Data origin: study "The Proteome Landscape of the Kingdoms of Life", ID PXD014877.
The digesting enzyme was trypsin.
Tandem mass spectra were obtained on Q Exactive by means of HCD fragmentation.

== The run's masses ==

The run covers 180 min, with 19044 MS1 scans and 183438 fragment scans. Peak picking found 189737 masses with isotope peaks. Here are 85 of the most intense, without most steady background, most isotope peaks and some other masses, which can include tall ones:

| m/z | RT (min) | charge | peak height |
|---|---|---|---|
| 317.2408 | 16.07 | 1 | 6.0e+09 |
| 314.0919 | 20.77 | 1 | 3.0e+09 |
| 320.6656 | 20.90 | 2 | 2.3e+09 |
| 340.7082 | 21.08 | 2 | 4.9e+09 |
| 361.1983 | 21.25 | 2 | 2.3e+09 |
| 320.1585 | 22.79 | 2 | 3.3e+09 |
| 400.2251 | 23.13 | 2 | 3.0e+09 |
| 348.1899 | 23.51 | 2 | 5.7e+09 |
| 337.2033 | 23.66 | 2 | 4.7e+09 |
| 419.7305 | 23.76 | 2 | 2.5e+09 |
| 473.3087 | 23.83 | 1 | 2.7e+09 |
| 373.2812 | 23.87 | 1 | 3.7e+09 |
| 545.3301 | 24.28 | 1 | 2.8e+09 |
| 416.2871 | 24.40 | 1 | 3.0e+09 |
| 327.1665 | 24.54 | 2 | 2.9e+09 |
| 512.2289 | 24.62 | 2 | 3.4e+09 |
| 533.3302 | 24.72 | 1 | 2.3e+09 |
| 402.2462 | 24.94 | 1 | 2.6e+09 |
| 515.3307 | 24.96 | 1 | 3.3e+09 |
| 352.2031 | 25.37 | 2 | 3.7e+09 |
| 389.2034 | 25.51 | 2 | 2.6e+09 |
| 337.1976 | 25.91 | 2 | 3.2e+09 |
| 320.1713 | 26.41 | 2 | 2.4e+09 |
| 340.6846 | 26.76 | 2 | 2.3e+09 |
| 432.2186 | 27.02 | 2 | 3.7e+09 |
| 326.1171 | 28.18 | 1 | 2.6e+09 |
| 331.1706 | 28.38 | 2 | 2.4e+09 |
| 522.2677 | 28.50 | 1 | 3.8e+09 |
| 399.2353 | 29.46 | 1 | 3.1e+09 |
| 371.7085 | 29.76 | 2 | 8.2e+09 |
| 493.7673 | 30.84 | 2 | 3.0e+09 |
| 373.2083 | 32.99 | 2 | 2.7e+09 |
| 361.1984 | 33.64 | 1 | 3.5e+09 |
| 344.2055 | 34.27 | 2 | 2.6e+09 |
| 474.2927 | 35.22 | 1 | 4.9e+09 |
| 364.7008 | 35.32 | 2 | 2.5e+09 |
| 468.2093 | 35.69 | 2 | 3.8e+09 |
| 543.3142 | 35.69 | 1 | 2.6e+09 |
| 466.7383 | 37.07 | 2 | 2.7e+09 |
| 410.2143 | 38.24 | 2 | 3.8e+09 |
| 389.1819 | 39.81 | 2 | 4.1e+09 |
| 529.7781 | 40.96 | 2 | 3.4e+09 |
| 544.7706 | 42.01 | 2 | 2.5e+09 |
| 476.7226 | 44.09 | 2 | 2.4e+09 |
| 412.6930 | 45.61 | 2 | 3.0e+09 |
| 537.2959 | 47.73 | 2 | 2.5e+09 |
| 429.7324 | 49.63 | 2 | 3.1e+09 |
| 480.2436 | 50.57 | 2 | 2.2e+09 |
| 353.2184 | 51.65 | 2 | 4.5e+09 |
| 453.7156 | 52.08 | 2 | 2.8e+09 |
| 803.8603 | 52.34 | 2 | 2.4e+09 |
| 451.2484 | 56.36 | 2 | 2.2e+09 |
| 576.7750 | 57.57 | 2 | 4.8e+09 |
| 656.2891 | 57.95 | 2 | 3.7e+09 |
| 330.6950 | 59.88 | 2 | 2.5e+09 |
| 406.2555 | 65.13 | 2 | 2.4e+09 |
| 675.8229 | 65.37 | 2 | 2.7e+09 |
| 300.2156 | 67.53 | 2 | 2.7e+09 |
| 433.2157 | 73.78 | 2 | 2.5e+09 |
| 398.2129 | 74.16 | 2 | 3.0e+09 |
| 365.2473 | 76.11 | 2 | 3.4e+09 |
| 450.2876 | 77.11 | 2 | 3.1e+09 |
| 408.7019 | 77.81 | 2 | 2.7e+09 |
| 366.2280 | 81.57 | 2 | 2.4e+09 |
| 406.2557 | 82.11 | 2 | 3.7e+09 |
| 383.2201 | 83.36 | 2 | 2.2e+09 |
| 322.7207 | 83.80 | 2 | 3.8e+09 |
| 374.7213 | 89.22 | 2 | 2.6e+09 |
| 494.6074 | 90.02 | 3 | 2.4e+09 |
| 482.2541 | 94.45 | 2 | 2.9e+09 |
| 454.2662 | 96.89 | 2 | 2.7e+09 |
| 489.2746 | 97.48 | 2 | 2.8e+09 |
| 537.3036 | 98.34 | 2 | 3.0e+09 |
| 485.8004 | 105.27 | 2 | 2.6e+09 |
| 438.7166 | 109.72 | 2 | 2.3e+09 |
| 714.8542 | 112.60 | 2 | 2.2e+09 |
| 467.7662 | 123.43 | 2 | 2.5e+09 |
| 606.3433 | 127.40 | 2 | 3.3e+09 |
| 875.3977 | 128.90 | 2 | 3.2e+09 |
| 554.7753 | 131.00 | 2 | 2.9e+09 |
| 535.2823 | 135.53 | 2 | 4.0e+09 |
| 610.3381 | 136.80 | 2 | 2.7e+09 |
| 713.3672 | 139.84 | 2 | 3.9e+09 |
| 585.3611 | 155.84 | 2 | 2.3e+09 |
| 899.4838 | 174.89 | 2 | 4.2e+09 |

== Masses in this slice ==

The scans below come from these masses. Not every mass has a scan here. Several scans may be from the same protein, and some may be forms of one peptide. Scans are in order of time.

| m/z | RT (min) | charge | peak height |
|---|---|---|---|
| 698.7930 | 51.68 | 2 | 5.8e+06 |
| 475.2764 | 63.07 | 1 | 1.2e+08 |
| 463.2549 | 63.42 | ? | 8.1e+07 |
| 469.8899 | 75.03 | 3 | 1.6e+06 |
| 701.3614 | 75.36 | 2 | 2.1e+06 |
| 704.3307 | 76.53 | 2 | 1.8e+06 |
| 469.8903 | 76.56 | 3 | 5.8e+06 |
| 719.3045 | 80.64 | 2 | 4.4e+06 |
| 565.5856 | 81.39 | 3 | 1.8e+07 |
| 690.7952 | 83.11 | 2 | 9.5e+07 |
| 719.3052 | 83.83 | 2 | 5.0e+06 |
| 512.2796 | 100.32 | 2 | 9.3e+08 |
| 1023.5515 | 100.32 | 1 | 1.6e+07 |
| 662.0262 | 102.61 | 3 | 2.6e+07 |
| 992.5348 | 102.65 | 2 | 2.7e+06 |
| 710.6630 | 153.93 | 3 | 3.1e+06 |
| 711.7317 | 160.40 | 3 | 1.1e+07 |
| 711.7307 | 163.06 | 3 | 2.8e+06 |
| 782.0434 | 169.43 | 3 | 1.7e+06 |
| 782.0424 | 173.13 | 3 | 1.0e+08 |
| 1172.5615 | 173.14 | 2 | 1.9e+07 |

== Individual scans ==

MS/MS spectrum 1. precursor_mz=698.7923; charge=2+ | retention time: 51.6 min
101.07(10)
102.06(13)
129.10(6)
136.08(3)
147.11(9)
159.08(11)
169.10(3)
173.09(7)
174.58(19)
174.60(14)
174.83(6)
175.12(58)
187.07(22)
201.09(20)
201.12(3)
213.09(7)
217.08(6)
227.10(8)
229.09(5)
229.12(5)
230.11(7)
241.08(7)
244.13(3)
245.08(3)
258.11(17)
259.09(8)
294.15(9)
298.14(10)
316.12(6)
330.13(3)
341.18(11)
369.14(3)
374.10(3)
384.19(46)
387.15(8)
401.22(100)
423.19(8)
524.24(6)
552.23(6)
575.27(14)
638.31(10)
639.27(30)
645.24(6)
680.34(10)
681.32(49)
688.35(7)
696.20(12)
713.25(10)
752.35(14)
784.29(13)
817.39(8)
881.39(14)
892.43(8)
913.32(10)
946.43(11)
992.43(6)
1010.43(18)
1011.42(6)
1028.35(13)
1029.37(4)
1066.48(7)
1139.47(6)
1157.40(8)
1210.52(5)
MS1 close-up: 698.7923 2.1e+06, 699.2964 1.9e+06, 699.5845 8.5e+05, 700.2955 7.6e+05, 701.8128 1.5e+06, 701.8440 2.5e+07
Best hit: ADAEEEISEEM[Oxidation]K
Estimated confidence: 0.99
Identified fragments:
  639.27 y(5)
  187.07 b(2)
  1010.43 y(8)
  258.11 b(3)
  752.35 y(6)
  575.27 y(5)-CH4SO
  881.39 y(7)
  102.06 immonium E
  946.43 y(8)-CH4SO
  159.08 a(2)
  294.15 y(2)
  147.11 y(1)
  387.15 b(4)
  423.19 y(3)
  817.39 y(7)-CH4SO
  688.35 y(6)-CH4SO
  230.11 a(3)
  645.24 b(6)
  1139.47 y(9)
  316.12 internal-DAE
  552.23 y(4)
  992.43 y(8)-H2O
  129.10 y(1)-H2O
  1210.52 y(10)
  330.13 internal-AEE
  369.14 b(4)-H2O

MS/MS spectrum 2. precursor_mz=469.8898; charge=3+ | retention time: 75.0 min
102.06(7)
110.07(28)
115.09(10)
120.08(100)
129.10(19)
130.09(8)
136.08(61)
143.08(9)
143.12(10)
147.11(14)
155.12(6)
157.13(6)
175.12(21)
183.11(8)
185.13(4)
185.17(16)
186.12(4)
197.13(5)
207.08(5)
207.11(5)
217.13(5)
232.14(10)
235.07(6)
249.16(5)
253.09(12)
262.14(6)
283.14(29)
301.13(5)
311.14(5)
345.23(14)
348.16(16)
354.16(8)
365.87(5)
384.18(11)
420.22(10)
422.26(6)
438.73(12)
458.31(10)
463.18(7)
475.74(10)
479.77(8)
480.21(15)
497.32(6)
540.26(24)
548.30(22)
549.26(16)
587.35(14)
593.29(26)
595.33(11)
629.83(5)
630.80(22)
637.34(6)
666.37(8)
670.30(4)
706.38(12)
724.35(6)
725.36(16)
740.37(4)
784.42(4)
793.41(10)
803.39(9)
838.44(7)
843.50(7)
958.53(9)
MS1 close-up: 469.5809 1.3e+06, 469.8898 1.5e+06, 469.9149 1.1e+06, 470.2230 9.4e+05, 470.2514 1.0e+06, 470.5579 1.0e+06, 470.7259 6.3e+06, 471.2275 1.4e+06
Best hit: FYEEVH[Carbamidomethyl]ELER
Estimated confidence: 0.50
Competing matches: FYEEVHE[Carbamidomethyl]LER, 0.10; FYEEVHELE[Carbamidomethyl]R, 0.10
Identified fragments under the best match:
  120.08 immonium F
  136.08 immonium Y
  283.14 a(2)
  110.07 immonium H
  540.26 y(8)-H2O++
  630.80 y(9)++
  175.12 y(1)
  549.26 y(8)++
  420.22 y(6)++
  475.74 y(7)-H2O++
  102.06 immonium E
  311.14 b(2)
  740.37 y(5)

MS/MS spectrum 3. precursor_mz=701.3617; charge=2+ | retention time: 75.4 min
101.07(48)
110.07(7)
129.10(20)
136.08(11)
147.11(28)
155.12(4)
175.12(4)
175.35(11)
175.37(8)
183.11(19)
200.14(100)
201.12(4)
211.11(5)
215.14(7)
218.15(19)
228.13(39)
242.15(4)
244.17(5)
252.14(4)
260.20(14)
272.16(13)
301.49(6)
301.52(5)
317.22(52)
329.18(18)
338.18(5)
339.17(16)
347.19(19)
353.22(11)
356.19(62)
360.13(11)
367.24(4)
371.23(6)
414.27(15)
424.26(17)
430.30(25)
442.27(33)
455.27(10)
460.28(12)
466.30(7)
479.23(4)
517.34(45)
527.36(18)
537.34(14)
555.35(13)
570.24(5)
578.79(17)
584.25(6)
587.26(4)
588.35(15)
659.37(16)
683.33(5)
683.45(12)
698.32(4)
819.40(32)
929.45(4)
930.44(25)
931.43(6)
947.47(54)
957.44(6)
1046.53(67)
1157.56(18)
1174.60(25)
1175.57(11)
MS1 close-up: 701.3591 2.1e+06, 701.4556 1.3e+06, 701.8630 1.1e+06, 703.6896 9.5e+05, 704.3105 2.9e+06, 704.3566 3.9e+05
Best hit: NLQVQC[Carbamidomethyl]AQIEAK
Estimated confidence: 0.99
Identified fragments:
  200.14 a(2)
  1046.53 y(9)
  356.19 b(3)
  947.47 y(8)
  101.07 immonium Q
  228.13 b(2)
  442.27 y(4)-H2O
  819.40 y(7)
  147.11 y(1)
  1174.60 y(10)
  930.44 y(8)-NH3
  129.10 y(1)-H2O
  218.15 y(2)
  347.19 y(3)
  1157.56 y(10)-NH3
  329.18 y(3)-H2O
  578.79 y(10)-H2O++
  659.37 y(6)
  339.17 b(3)-NH3
  460.28 y(4)
  360.13 internal-QC[Carbamidomethyl]A
  455.27 b(4)
  338.18 b(3)-H2O
  211.11 b(2)-NH3
  929.45 y(8)-H2O
  242.15 internal-LQ
  201.12 y(2)-NH3

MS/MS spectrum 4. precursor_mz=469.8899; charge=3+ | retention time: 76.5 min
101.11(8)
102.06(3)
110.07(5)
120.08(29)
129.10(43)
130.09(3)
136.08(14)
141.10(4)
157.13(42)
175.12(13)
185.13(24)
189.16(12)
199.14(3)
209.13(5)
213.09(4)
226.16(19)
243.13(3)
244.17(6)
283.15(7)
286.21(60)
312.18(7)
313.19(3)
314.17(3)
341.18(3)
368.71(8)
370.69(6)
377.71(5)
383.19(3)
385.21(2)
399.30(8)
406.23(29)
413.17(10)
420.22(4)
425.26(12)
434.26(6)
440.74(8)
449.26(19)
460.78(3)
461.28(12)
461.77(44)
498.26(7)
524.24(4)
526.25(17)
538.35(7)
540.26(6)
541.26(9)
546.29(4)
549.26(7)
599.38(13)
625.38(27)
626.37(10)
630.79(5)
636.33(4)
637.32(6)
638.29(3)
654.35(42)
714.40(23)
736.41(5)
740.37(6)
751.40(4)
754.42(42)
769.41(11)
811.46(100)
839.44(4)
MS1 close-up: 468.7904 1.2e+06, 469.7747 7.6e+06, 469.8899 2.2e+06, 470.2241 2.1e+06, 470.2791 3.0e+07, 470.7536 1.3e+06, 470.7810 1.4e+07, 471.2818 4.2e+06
Best hit: FYEEVH[Carbamidomethyl]ELER
Estimated confidence: 0.40
Identified fragments:
  120.08 immonium F
  136.08 immonium Y
  175.12 y(1)
  549.26 y(8)++
  283.15 a(2)
  540.26 y(8)-H2O++
  370.69 y(5)++
  740.37 y(5)
  110.07 immonium H
  630.79 y(9)++
  209.13 y(3)++
  420.22 y(6)++
  546.29 y(4)
  839.44 y(6)
  102.06 immonium E

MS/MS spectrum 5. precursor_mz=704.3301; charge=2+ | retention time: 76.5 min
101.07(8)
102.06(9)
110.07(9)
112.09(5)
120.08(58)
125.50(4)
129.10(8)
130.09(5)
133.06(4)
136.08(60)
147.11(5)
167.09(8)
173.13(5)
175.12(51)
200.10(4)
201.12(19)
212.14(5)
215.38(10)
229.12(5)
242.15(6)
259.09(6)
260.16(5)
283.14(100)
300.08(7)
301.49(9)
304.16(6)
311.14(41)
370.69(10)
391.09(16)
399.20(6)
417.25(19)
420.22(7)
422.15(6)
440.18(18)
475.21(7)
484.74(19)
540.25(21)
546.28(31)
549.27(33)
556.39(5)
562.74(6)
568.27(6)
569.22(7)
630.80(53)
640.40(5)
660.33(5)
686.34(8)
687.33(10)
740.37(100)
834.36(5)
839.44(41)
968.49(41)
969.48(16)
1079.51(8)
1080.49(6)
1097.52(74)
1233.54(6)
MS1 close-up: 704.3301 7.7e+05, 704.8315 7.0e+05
Best hit: FYEEVH[Carbamidomethyl]ELER
Estimated confidence: 0.75
Identified fragments:
  740.37 y(5)
  283.14 a(2)
  1097.52 y(8)
  136.08 immonium Y
  120.08 immonium F
  630.80 y(9)++
  175.12 y(1)
  839.44 y(6)
  968.49 y(7)
  311.14 b(2)
  549.27 y(8)++
  546.28 y(4)
  540.25 y(8)-H2O++
  484.74 y(7)++
  201.12 internal-EV-CO
  417.25 y(3)
  440.18 b(3)
  370.69 y(5)++
  110.07 immonium H
  102.06 immonium E
  1079.51 y(8)-H2O
  420.22 y(6)++
  569.22 b(4)
  1233.54 b(9)
  259.09 internal-EE
  1080.49 y(8)-NH3
  422.15 internal-YEE
  304.16 y(2)
  229.12 internal-EV
  112.09 immonium R-NH3

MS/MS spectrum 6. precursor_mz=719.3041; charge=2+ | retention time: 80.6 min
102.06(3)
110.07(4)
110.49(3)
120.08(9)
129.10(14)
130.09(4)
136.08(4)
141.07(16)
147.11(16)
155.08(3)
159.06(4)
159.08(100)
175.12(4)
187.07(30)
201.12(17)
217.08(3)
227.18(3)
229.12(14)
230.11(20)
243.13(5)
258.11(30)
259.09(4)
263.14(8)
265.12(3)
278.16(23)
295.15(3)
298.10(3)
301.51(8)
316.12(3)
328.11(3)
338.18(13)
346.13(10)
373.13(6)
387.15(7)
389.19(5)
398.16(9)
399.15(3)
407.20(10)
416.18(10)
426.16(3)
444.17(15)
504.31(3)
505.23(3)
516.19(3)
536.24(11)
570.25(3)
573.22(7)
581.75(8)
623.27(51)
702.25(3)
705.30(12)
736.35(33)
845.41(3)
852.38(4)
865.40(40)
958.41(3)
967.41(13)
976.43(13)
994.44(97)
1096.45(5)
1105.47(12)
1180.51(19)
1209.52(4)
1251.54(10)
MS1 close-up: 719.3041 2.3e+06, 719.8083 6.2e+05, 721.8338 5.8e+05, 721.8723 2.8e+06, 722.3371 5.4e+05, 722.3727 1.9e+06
Against scan 1, the neutral mass is about 41.02 Da heavier. Recurring here: scan 1's b(2), b(3) and y(1). Shifted by that mass: that scan's y(9) to 1180.51, y(10) to 1251.54.
Best hit: ADAE[Carbamidomethyl]EEISEEMK
Estimated confidence: 0.90
Identified fragments:
  159.08 a(2)
  994.44 y(8)
  623.27 y(5)
  865.40 y(7)
  736.35 y(6)
  187.07 b(2)
  258.11 b(3)
  278.16 y(2)
  230.11 a(3)
  1180.51 y(9)
  201.12 internal-IS
  147.11 y(1)
  444.17 b(4)
  129.10 y(1)-H2O
  976.43 y(8)-H2O
  536.24 y(4)
  416.18 a(4)
  346.13 internal-SEE
  1251.54 y(10)
  407.20 y(3)
  581.75 y(9)-H2O++
  387.15 internal-AE[Carbamidomethyl]E
  573.22 b(5)
  373.13 internal-DAE[Carbamidomethyl]
  389.19 y(3)-H2O
  243.13 internal-EI
  259.09 internal-EE
  130.09 y(1)-NH3
  516.19 internal-AE[Carbamidomethyl]EE
  217.08 internal-SE
  702.25 b(6)
  316.12 internal-E[Carbamidomethyl]E
  328.11 internal-SEE-H2O
  102.06 immonium E
  426.16 b(4)-H2O
  298.10 internal-E[Carbamidomethyl]E-H2O

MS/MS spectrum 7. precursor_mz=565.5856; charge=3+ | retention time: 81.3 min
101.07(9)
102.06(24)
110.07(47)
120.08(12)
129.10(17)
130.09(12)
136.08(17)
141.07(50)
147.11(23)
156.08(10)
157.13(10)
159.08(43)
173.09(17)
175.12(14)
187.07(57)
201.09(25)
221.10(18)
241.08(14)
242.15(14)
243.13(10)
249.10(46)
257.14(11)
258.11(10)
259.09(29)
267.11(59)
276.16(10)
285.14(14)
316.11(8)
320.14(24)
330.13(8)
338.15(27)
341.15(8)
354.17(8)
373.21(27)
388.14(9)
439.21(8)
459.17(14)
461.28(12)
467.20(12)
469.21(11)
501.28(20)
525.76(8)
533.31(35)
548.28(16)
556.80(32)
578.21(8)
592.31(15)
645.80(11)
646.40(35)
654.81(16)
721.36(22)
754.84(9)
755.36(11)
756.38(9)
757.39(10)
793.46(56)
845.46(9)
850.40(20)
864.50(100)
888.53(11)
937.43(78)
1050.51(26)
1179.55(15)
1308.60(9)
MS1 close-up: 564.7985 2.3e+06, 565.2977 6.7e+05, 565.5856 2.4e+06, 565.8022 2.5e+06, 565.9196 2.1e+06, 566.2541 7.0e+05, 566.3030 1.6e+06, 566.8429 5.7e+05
Compared with scan 6, the neutral mass is about 257.14 Da heavier. The peaks in common include scan 6's b(2), b(3) and y(1).
Best hit: ADAEEEISEEMK[Carbamidomethyl]EK
Estimated confidence: 0.90
Identified fragments:
  937.43 y(7)
  187.07 b(2)
  159.08 a(2)
  1050.51 y(8)
  102.06 immonium E
  147.11 y(1)
  721.36 y(5)
  850.40 y(6)
  129.10 y(1)-H2O
  654.81 y(10)++
  592.31 y(4)
  1179.55 y(9)
  459.17 internal-AEEE
  130.09 y(1)-NH3
  461.28 y(3)
  645.80 y(10)-H2O++
  469.21 y(7)++
  276.16 y(2)
  258.11 b(3)
  1308.60 y(10)
  754.84 y(12)++
  388.14 internal-EEE
  316.11 internal-DAE
  330.13 internal-AEE
  525.76 y(8)++

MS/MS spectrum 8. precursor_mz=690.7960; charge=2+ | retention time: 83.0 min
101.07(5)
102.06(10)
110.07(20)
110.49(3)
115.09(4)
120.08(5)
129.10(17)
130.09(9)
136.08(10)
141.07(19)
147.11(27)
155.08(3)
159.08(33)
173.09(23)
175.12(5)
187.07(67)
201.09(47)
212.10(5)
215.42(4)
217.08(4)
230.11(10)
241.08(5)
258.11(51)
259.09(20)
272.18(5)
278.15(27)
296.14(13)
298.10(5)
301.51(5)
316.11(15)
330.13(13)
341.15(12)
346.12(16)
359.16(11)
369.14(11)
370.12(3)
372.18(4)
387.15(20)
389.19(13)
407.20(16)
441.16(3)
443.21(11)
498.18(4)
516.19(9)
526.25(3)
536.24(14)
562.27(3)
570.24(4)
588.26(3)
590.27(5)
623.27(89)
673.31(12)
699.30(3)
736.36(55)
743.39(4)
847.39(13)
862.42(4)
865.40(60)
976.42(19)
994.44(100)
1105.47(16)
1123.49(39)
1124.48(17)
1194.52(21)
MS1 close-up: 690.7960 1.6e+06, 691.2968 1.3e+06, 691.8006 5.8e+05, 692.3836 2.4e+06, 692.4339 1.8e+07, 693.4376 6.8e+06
Relative to scan 6, this peptide measures about 57.02 Da lighter. Shared peaks include scan 6's y(1), y(2), y(3), y(4), y(5), y(6), y(7) and y(8). Moved by the same mass: that scan's b(4) to 387.15, b(5) to 516.19, y(9) to 1123.49, y(10) to 1194.52.
Best hit: ADAEEEISEEMK
Estimated confidence: 0.99
Identified fragments:
  994.44 y(8)
  623.27 y(5)
  187.07 b(2)
  865.40 y(7)
  736.36 y(6)
  258.11 b(3)
  201.09 internal-AE
  1123.49 y(9)
  159.08 a(2)
  278.15 y(2)
  147.11 y(1)
  173.09 internal-AE-CO
  1194.52 y(10)
  387.15 b(4)
  259.09 internal-EE
  976.42 y(8)-H2O
  129.10 y(1)-H2O
  407.20 y(3)
  1105.47 y(9)-H2O
  346.12 internal-SEE
  316.11 internal-DAE
  536.24 y(4)
  389.19 y(3)-H2O
  847.39 y(7)-H2O
  330.13 internal-AEE
  369.14 b(4)-H2O
  359.16 a(4)
  102.06 immonium E
  230.11 a(3)
  516.19 b(5)
  130.09 y(1)-NH3
  298.10 internal-DAE-H2O
  241.08 internal-EE-H2O
  217.08 internal-SE
  498.18 b(5)-H2O

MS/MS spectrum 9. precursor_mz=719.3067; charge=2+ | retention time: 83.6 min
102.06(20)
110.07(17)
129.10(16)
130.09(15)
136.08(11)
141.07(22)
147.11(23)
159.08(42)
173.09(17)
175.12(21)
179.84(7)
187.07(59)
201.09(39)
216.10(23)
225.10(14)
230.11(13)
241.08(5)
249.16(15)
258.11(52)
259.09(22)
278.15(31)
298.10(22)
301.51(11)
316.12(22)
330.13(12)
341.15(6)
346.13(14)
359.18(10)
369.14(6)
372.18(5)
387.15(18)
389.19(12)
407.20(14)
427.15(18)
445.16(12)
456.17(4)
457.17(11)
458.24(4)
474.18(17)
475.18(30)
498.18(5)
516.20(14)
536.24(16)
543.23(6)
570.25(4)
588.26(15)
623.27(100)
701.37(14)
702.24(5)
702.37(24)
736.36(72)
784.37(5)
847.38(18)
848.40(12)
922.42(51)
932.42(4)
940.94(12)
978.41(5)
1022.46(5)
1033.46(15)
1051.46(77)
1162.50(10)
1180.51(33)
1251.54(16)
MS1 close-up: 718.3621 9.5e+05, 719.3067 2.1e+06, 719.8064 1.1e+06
The same precursor as scan 6, but 3 min later. A modification may sit on another residue here, which would move the fragments between the two sites. Recurring here: that scan's y(1), y(2), y(3), y(4), y(5), y(6), y(9) and y(10).
Best hit: ADAEEE[Carbamidomethyl]ISEEMK
Estimated confidence: 0.90
Identified fragments:
  623.27 y(5)
  1051.46 y(8)
  736.36 y(6)
  187.07 b(2)
  258.11 b(3)
  922.42 y(7)
  159.08 a(2)
  201.09 internal-AE
  1180.51 y(9)
  278.15 y(2)
  147.11 y(1)
  298.10 internal-EE[Carbamidomethyl]-H2O
  259.09 internal-EE
  316.12 internal-EE[Carbamidomethyl]
  102.06 immonium E
  387.15 b(4)
  427.15 internal-EEE[Carbamidomethyl]-H2O
  173.09 internal-AE-CO
  536.24 y(4)
  1251.54 y(10)
  129.10 y(1)-H2O
  130.09 y(1)-NH3
  1033.46 y(8)-H2O
  346.13 internal-SEE
  516.20 b(5)
  407.20 y(3)
  230.11 a(3)
  445.16 internal-EEE[Carbamidomethyl]
  330.13 internal-AEE
  389.19 y(3)-H2O
  1162.50 y(9)-H2O
  369.14 b(4)-H2O
  241.08 internal-EE-H2O
  498.18 b(5)-H2O

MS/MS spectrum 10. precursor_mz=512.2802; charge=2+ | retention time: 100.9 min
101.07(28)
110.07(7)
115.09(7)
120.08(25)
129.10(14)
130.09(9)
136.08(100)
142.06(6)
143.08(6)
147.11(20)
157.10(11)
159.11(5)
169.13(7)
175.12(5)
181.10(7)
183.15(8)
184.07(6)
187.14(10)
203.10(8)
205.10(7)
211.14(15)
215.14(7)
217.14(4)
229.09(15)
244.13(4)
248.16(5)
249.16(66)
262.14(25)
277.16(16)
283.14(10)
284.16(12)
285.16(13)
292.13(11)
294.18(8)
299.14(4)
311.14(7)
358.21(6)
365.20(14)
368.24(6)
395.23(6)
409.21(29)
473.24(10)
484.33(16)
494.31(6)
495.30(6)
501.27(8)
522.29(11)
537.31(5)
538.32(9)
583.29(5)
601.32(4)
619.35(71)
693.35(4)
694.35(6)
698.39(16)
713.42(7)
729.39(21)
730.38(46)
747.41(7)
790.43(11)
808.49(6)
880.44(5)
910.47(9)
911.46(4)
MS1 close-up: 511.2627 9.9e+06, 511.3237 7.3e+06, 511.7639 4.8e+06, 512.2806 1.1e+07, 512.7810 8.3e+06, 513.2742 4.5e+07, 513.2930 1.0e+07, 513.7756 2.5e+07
Best hit: LYQPLFDK
Estimated confidence: 0.99
Identified fragments:
  136.08 immonium Y
  619.35 y(5)
  249.16 a(2)
  730.38 y(6)-NH3
  409.21 y(3)
  101.07 immonium Q
  120.08 immonium F
  262.14 y(2)
  729.39 y(6)-H2O
  147.11 y(1)
  277.16 b(2)
  211.14 internal-PL
  129.10 y(1)-H2O
  365.20 y(6)-H2O++
  292.13 internal-YQ
  522.29 y(4)
  473.24 internal-PLFD
  910.47 y(7)
  130.09 y(1)-NH3
  183.15 internal-PL-CO
  747.41 y(6)
  358.21 internal-PLF
  244.13 y(2)-H2O

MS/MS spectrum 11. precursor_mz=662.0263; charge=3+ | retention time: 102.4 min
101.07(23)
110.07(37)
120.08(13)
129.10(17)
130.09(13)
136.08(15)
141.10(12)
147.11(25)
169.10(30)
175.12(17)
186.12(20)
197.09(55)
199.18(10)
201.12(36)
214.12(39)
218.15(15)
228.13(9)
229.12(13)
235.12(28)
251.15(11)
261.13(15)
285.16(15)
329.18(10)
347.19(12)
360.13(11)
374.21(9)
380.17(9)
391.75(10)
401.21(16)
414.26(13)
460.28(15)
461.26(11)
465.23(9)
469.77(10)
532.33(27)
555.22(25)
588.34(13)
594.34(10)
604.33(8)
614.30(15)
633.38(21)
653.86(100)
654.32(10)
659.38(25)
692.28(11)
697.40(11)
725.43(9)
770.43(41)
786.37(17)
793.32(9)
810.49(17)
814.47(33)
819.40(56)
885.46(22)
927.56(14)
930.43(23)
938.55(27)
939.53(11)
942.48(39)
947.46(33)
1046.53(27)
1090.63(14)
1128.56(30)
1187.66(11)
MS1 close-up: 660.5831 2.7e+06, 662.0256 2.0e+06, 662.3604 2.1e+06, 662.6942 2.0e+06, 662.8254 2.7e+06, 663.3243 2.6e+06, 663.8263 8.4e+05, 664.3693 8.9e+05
Compared with scan 3, this peptide measures about 582.35 Da heavier. Shared peaks include scan 3's y(1), y(2), y(3), y(4), y(6), y(7), y(8) and y(9). Moved by the same mass: scan 3's b(2) to 810.49 (b(7) here), b(3) to 938.55 (b(8) here).
Best hit: VNALK[Carbamidomethyl]NLQVQC[Carbamidomethyl]AQIEAK
Estimated confidence: 0.70
Identified fragments:
  819.40 y(7)
  197.09 b(2)-NH3
  214.12 b(2)
  201.12 y(2)-NH3
  947.46 y(8)
  938.55 b(8)
  1046.53 y(9)
  659.38 y(6)
  147.11 y(1)
  930.43 y(8)-NH3
  101.07 immonium Q
  186.12 a(2)
  810.49 b(7)
  129.10 y(1)-H2O
  218.15 y(2)
  285.16 b(3)
  460.28 y(4)
  588.34 y(5)
  130.09 y(1)-NH3
  347.19 y(3)
  697.40 b(6)
  461.26 b(8)-NH3++
  360.13 internal-QC[Carbamidomethyl]A
  329.18 y(3)-H2O
  469.77 b(8)++
  228.13 internal-NL
  465.23 y(8)-H2O++

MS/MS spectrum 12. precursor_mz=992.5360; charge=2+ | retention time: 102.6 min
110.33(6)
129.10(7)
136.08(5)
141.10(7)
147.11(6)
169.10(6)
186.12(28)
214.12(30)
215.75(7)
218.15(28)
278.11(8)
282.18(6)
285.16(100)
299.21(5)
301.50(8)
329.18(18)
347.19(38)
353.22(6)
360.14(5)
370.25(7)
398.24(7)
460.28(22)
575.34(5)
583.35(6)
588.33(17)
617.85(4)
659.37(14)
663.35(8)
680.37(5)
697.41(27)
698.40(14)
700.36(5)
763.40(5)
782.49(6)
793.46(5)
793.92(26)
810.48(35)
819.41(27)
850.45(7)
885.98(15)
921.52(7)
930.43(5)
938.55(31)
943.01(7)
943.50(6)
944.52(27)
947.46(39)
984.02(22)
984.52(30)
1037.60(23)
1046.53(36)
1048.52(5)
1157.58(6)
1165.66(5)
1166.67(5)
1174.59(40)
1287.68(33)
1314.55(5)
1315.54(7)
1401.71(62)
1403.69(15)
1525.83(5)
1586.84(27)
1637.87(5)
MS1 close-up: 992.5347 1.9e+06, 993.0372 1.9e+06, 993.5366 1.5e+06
Against scan 3, the neutral mass is about 582.35 Da heavier. Recurring here: that scan's y(2), y(3), y(4), y(6), y(7), y(8), y(9) and y(10). Shifted by that mass: that scan's b(2) to 810.48 (b(7) here), b(3) to 938.55 (b(8) here), b(4) to 1037.60 (b(9) here).
Best hit: VNALK[Carbamidomethyl]NLQVQC[Carbamidomethyl]AQIEAK
Estimated confidence: 0.90
Identified fragments:
  285.16 b(3)
  1401.71 y(12)
  1174.59 y(10)
  947.46 y(8)
  347.19 y(3)
  1046.53 y(9)
  810.48 b(7)
  1287.68 y(11)
  938.55 b(8)
  984.52 parent-NH3++ iso1
  214.12 b(2)
  218.15 y(2)
  186.12 a(2)
  697.41 b(6)
  1586.84 y(13)
  819.41 y(7)
  793.92 y(13)++
  1037.60 b(9)
  460.28 y(4)
  984.02 parent-NH3++
  329.18 y(3)-H2O
  588.33 y(5)
  885.98 y(15)++
  659.37 y(6)
  663.35 b(11)++
  398.24 b(4)
  129.10 y(1)-H2O
  370.25 a(4)
  943.01 y(16)++
  850.45 y(14)++
  921.52 b(8)-NH3
  782.49 a(7)
  1157.58 y(10)-NH3
  147.11 y(1)
  583.35 b(5)
  1637.87 b(14)
  930.43 y(8)-NH3
  360.14 internal-QC[Carbamidomethyl]A
  1166.67 b(10) iso1
  793.46 b(7)-NH3
  1165.66 b(10)
  680.37 b(6)-NH3
  299.21 internal-LK[Carbamidomethyl]

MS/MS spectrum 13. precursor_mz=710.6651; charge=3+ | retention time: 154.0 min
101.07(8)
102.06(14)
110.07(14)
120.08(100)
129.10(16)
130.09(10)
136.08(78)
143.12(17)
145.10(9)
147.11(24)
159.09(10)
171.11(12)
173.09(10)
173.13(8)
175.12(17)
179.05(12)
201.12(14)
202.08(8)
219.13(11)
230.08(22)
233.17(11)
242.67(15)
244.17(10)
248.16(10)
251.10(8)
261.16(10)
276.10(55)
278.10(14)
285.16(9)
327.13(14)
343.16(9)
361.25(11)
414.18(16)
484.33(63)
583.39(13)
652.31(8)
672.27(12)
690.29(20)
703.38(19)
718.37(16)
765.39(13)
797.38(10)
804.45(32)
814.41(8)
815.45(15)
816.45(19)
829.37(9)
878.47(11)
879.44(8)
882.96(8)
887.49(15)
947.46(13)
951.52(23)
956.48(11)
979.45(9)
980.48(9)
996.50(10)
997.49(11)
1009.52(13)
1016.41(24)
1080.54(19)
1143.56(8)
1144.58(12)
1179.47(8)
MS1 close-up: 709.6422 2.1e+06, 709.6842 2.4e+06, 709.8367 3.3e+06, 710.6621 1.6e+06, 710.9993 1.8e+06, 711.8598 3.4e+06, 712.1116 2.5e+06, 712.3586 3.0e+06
Best hit: EFHFEPNDYFTNEVLTK
Estimated confidence: 0.99
Identified fragments:
  120.08 immonium F
  136.08 immonium Y
  804.45 y(7)
  1016.41 b(8)
  147.11 y(1)
  951.52 y(8)
  690.29 b(5)
  129.10 y(1)-H2O
  414.18 b(3)
  110.07 immonium H
  327.13 internal-PND
  102.06 a(1)
  672.27 b(5)-H2O
  361.25 y(3)
  130.09 y(1)-NH3
  248.16 y(2)
  343.16 internal-NEV
  1179.47 b(9)

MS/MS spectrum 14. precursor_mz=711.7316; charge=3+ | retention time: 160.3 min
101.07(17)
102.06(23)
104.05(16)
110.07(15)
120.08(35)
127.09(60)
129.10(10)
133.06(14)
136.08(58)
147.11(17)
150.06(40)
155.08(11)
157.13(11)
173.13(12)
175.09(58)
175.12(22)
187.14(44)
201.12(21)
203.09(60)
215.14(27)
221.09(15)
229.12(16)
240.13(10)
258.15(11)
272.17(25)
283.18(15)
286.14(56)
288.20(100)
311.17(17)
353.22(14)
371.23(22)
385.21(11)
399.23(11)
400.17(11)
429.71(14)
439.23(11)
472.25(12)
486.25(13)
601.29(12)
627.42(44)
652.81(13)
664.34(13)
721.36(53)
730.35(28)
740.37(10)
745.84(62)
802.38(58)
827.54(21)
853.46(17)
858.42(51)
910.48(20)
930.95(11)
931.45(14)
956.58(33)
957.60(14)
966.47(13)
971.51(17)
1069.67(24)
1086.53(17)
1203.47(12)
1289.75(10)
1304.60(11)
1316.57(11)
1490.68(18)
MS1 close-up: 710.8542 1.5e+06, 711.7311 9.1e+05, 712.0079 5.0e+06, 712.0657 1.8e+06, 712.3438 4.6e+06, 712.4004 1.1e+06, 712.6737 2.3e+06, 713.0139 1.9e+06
Best hit: LDGLVGTSTGYIESLPK[Carbamidomethyl]VVK
Estimated confidence: 0.70
Identified fragments:
  136.08 immonium Y
  286.14 b(3)
  627.42 y(5)
  956.58 y(8)
  1069.67 y(9)
  102.06 immonium E
  371.23 a(4)
  201.12 a(2)
  827.54 y(7)
  147.11 y(1)
  229.12 b(2)
  173.13 y(3)++
  385.21 internal-DGLV
  258.15 a(3)
  399.23 b(4)
  129.10 y(1)-H2O
  1289.75 y(11)

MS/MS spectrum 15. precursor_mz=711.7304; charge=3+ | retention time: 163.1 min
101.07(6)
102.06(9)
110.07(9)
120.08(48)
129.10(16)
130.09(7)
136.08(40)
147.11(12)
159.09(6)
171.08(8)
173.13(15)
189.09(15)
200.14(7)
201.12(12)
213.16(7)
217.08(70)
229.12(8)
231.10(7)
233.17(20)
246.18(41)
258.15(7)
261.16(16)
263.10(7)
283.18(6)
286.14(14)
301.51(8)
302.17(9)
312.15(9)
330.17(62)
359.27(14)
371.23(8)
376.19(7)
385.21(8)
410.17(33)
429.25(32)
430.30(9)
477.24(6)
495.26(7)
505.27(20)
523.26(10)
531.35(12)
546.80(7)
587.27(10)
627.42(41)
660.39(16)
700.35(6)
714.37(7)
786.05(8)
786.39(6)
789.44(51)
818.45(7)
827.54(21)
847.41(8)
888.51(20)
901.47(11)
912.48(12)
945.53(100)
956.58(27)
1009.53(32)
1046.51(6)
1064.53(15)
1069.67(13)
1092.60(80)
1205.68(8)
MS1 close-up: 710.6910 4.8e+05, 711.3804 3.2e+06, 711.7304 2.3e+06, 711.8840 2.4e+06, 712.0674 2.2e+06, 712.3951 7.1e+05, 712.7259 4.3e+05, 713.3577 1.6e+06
Best hit: LDGLVGTSTGYIESLPK[Carbamidomethyl]VVK
Estimated confidence: 0.70
Identified fragments:
  330.17 internal-IES
  627.42 y(5)
  246.18 y(2)
  136.08 immonium Y
  956.58 y(8)
  827.54 y(7)
  129.10 y(1)-H2O
  1064.53 b(11)
  173.13 y(3)++
  286.14 b(3)
  1069.67 y(9)
  147.11 y(1)
  201.12 a(2)
  901.47 b(10)
  102.06 immonium E
  312.15 internal-IES-H2O
  385.21 internal-DGLV
  229.12 b(2)
  371.23 internal-LVGT
  130.09 y(1)-NH3
  258.15 a(3)
  818.45 y(15)++
  1046.51 b(11)-H2O

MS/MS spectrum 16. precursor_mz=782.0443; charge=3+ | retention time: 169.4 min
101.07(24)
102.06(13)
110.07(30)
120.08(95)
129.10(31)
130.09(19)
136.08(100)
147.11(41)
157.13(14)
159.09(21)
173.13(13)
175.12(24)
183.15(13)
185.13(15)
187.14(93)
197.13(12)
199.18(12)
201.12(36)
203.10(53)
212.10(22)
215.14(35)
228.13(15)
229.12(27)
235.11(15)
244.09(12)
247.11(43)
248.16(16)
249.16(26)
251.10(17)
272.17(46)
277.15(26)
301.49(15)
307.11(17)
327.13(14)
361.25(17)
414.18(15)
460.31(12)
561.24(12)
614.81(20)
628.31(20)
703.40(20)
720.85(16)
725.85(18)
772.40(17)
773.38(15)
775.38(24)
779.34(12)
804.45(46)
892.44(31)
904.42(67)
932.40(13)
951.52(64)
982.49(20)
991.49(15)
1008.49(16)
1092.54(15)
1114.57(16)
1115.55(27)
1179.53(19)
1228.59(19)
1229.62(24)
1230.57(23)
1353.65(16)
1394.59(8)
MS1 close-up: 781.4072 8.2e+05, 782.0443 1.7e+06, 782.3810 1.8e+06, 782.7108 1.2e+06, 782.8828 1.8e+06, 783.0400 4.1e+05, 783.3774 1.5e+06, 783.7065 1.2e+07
Against scan 13, this peptide measures about 214.14 Da heavier. Shared peaks include that scan's y(1), y(2), y(3), y(7) and y(8). Shifted by that mass: scan 13's b(3) to 628.31 (b(5) here), b(5) to 904.42 (b(7) here).
Best hit: TLEFHFEPNDYFTNEVLTK
Estimated confidence: 0.99
Identified fragments:
  136.08 immonium Y
  120.08 immonium F
  187.14 a(2)
  904.42 b(7)
  951.52 y(8)
  804.45 y(7)
  147.11 y(1)
  201.12 internal-EV-CO
  215.14 b(2)
  129.10 y(1)-H2O
  110.07 immonium H
  229.12 internal-EV
  775.38 b(6)
  1229.62 y(10)
  212.10 internal-PN
  703.40 y(6)
  628.31 b(5)
  130.09 y(1)-NH3
  361.25 y(3)
  248.16 y(2)
  720.85 y(12)++
  1114.57 y(9)
  414.18 internal-EFH
  327.13 internal-PND
  102.06 immonium E
  244.09 internal-NE
  197.13 b(2)-H2O
  460.31 y(4)

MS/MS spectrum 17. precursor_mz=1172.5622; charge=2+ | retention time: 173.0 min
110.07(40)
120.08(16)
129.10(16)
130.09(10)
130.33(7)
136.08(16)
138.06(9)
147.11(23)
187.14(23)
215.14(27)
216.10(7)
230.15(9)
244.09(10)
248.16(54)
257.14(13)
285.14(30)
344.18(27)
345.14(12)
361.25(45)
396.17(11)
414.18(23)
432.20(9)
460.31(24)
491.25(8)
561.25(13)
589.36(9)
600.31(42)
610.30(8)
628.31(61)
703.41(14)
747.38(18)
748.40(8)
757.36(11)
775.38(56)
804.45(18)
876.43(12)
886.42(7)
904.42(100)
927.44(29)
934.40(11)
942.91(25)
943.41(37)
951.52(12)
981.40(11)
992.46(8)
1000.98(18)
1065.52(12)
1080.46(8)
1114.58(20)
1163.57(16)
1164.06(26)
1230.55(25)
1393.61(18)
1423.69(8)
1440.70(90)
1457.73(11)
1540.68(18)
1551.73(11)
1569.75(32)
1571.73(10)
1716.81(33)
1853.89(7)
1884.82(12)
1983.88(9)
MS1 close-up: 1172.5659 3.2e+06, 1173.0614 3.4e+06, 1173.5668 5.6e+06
Same neutral mass as scan 16, at another charge, but 4 min later. Recurring here: that scan's y(1), y(2), y(3), y(4), y(6), y(7), y(8) and y(9).
Best hit: TLEFHFEPNDYFTNEVLTK
Estimated confidence: 0.99
Identified fragments:
  904.42 b(7)
  1440.70 y(12)
  628.31 b(5)
  775.38 b(6)
  248.16 y(2)
  361.25 y(3)
  600.31 a(5)
  110.07 immonium H
  943.41 b(15)++ iso1
  1716.81 y(14)
  1569.75 y(13)
  285.14 internal-FH
  927.44 y(15)++
  215.14 b(2)
  344.18 b(3)
  1164.06 parent-NH3++
  942.91 b(15)++
  1230.55 b(10)
  460.31 y(4)
  414.18 internal-EFH
  147.11 y(1)
  187.14 a(2)
  1114.58 y(9)
  1000.98 y(16)++
  804.45 y(7)
  747.38 a(6)
  1540.68 b(12)
  1393.61 b(11)
  129.10 y(1)-H2O
  120.08 immonium F
  136.08 immonium Y
  703.41 y(6)
  561.25 internal-EFHF
  257.14 internal-FH-CO
  951.52 y(8)
  1884.82 b(15)
  876.43 a(7)
  345.14 internal-TNE
  757.36 b(6)-H2O
  396.17 internal-EFH-H2O
  1551.73 y(13)-H2O
  934.40 b(15)-NH3++
  130.09 y(1)-NH3
  244.09 internal-NE
  432.20 internal-FHF
  1983.88 b(16)
  230.15 y(2)-H2O
  589.36 y(5)
  610.30 b(5)-H2O
  491.25 b(4)
  886.42 b(7)-H2O
  216.10 internal-TN

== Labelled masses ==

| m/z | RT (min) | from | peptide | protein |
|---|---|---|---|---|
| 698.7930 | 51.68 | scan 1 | ADAEEEISEEM[Oxidation]K | NAP1L1 |
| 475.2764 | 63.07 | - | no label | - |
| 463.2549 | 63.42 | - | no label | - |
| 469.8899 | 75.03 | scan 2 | FYEEVH[Carbamidomethyl]ELER (only a guess) | NAP1L1, if the peptide is right |
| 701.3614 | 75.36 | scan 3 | NLQVQC[Carbamidomethyl]AQIEAK | NAP1L1 |
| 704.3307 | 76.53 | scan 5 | FYEEVH[Carbamidomethyl]ELER (uncertain) | NAP1L1, if the peptide is right |
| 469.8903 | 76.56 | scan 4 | FYEEVH[Carbamidomethyl]ELER (only a guess) | NAP1L1, if the peptide is right |
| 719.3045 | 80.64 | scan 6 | ADAE[Carbamidomethyl]EEISEEMK | NAP1L1 |
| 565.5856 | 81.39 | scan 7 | ADAEEEISEEMK[Carbamidomethyl]EK | NAP1L1 |
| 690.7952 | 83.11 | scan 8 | ADAEEEISEEMK | NAP1L1 |
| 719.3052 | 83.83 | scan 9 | ADAEEE[Carbamidomethyl]ISEEMK | NAP1L1 |
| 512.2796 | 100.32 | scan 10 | LYQPLFDK | NAP1L1 (or a close relative) |
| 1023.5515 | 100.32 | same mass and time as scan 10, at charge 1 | LYQPLFDK | NAP1L1 (or a close relative) |
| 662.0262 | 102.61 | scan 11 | VNALK[Carbamidomethyl]NLQVQC[Carbamidomethyl]AQIEAK (uncertain) | NAP1L1, if the peptide is right |
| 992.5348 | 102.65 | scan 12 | VNALK[Carbamidomethyl]NLQVQC[Carbamidomethyl]AQIEAK | NAP1L1 |
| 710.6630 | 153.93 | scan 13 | EFHFEPNDYFTNEVLTK | NAP1L1 |
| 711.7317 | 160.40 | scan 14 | LDGLVGTSTGYIESLPK[Carbamidomethyl]VVK (uncertain) | NAP1L1, if the peptide is right |
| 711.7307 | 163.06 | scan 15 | LDGLVGTSTGYIESLPK[Carbamidomethyl]VVK (uncertain) | NAP1L1, if the peptide is right |
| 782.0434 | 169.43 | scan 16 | TLEFHFEPNDYFTNEVLTK | NAP1L1 |
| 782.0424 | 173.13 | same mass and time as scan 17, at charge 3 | TLEFHFEPNDYFTNEVLTK | NAP1L1 |
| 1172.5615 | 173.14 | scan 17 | TLEFHFEPNDYFTNEVLTK | NAP1L1 |

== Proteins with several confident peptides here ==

- Scans 1, 3, 6, 7, 8, 9, 10, 12, 13, 16 and 17: 7 peptides of Nucleosome assembly protein 1 like 1 (NAP1L1, E1BZS2). These scans cover residues 79-95, 110-117, 137-150 and 214-232 of its 393 residues. 1 of the peptides could also come from a close relative. Scans 2, 4, 5, 11, 14 and 15 may belong here too.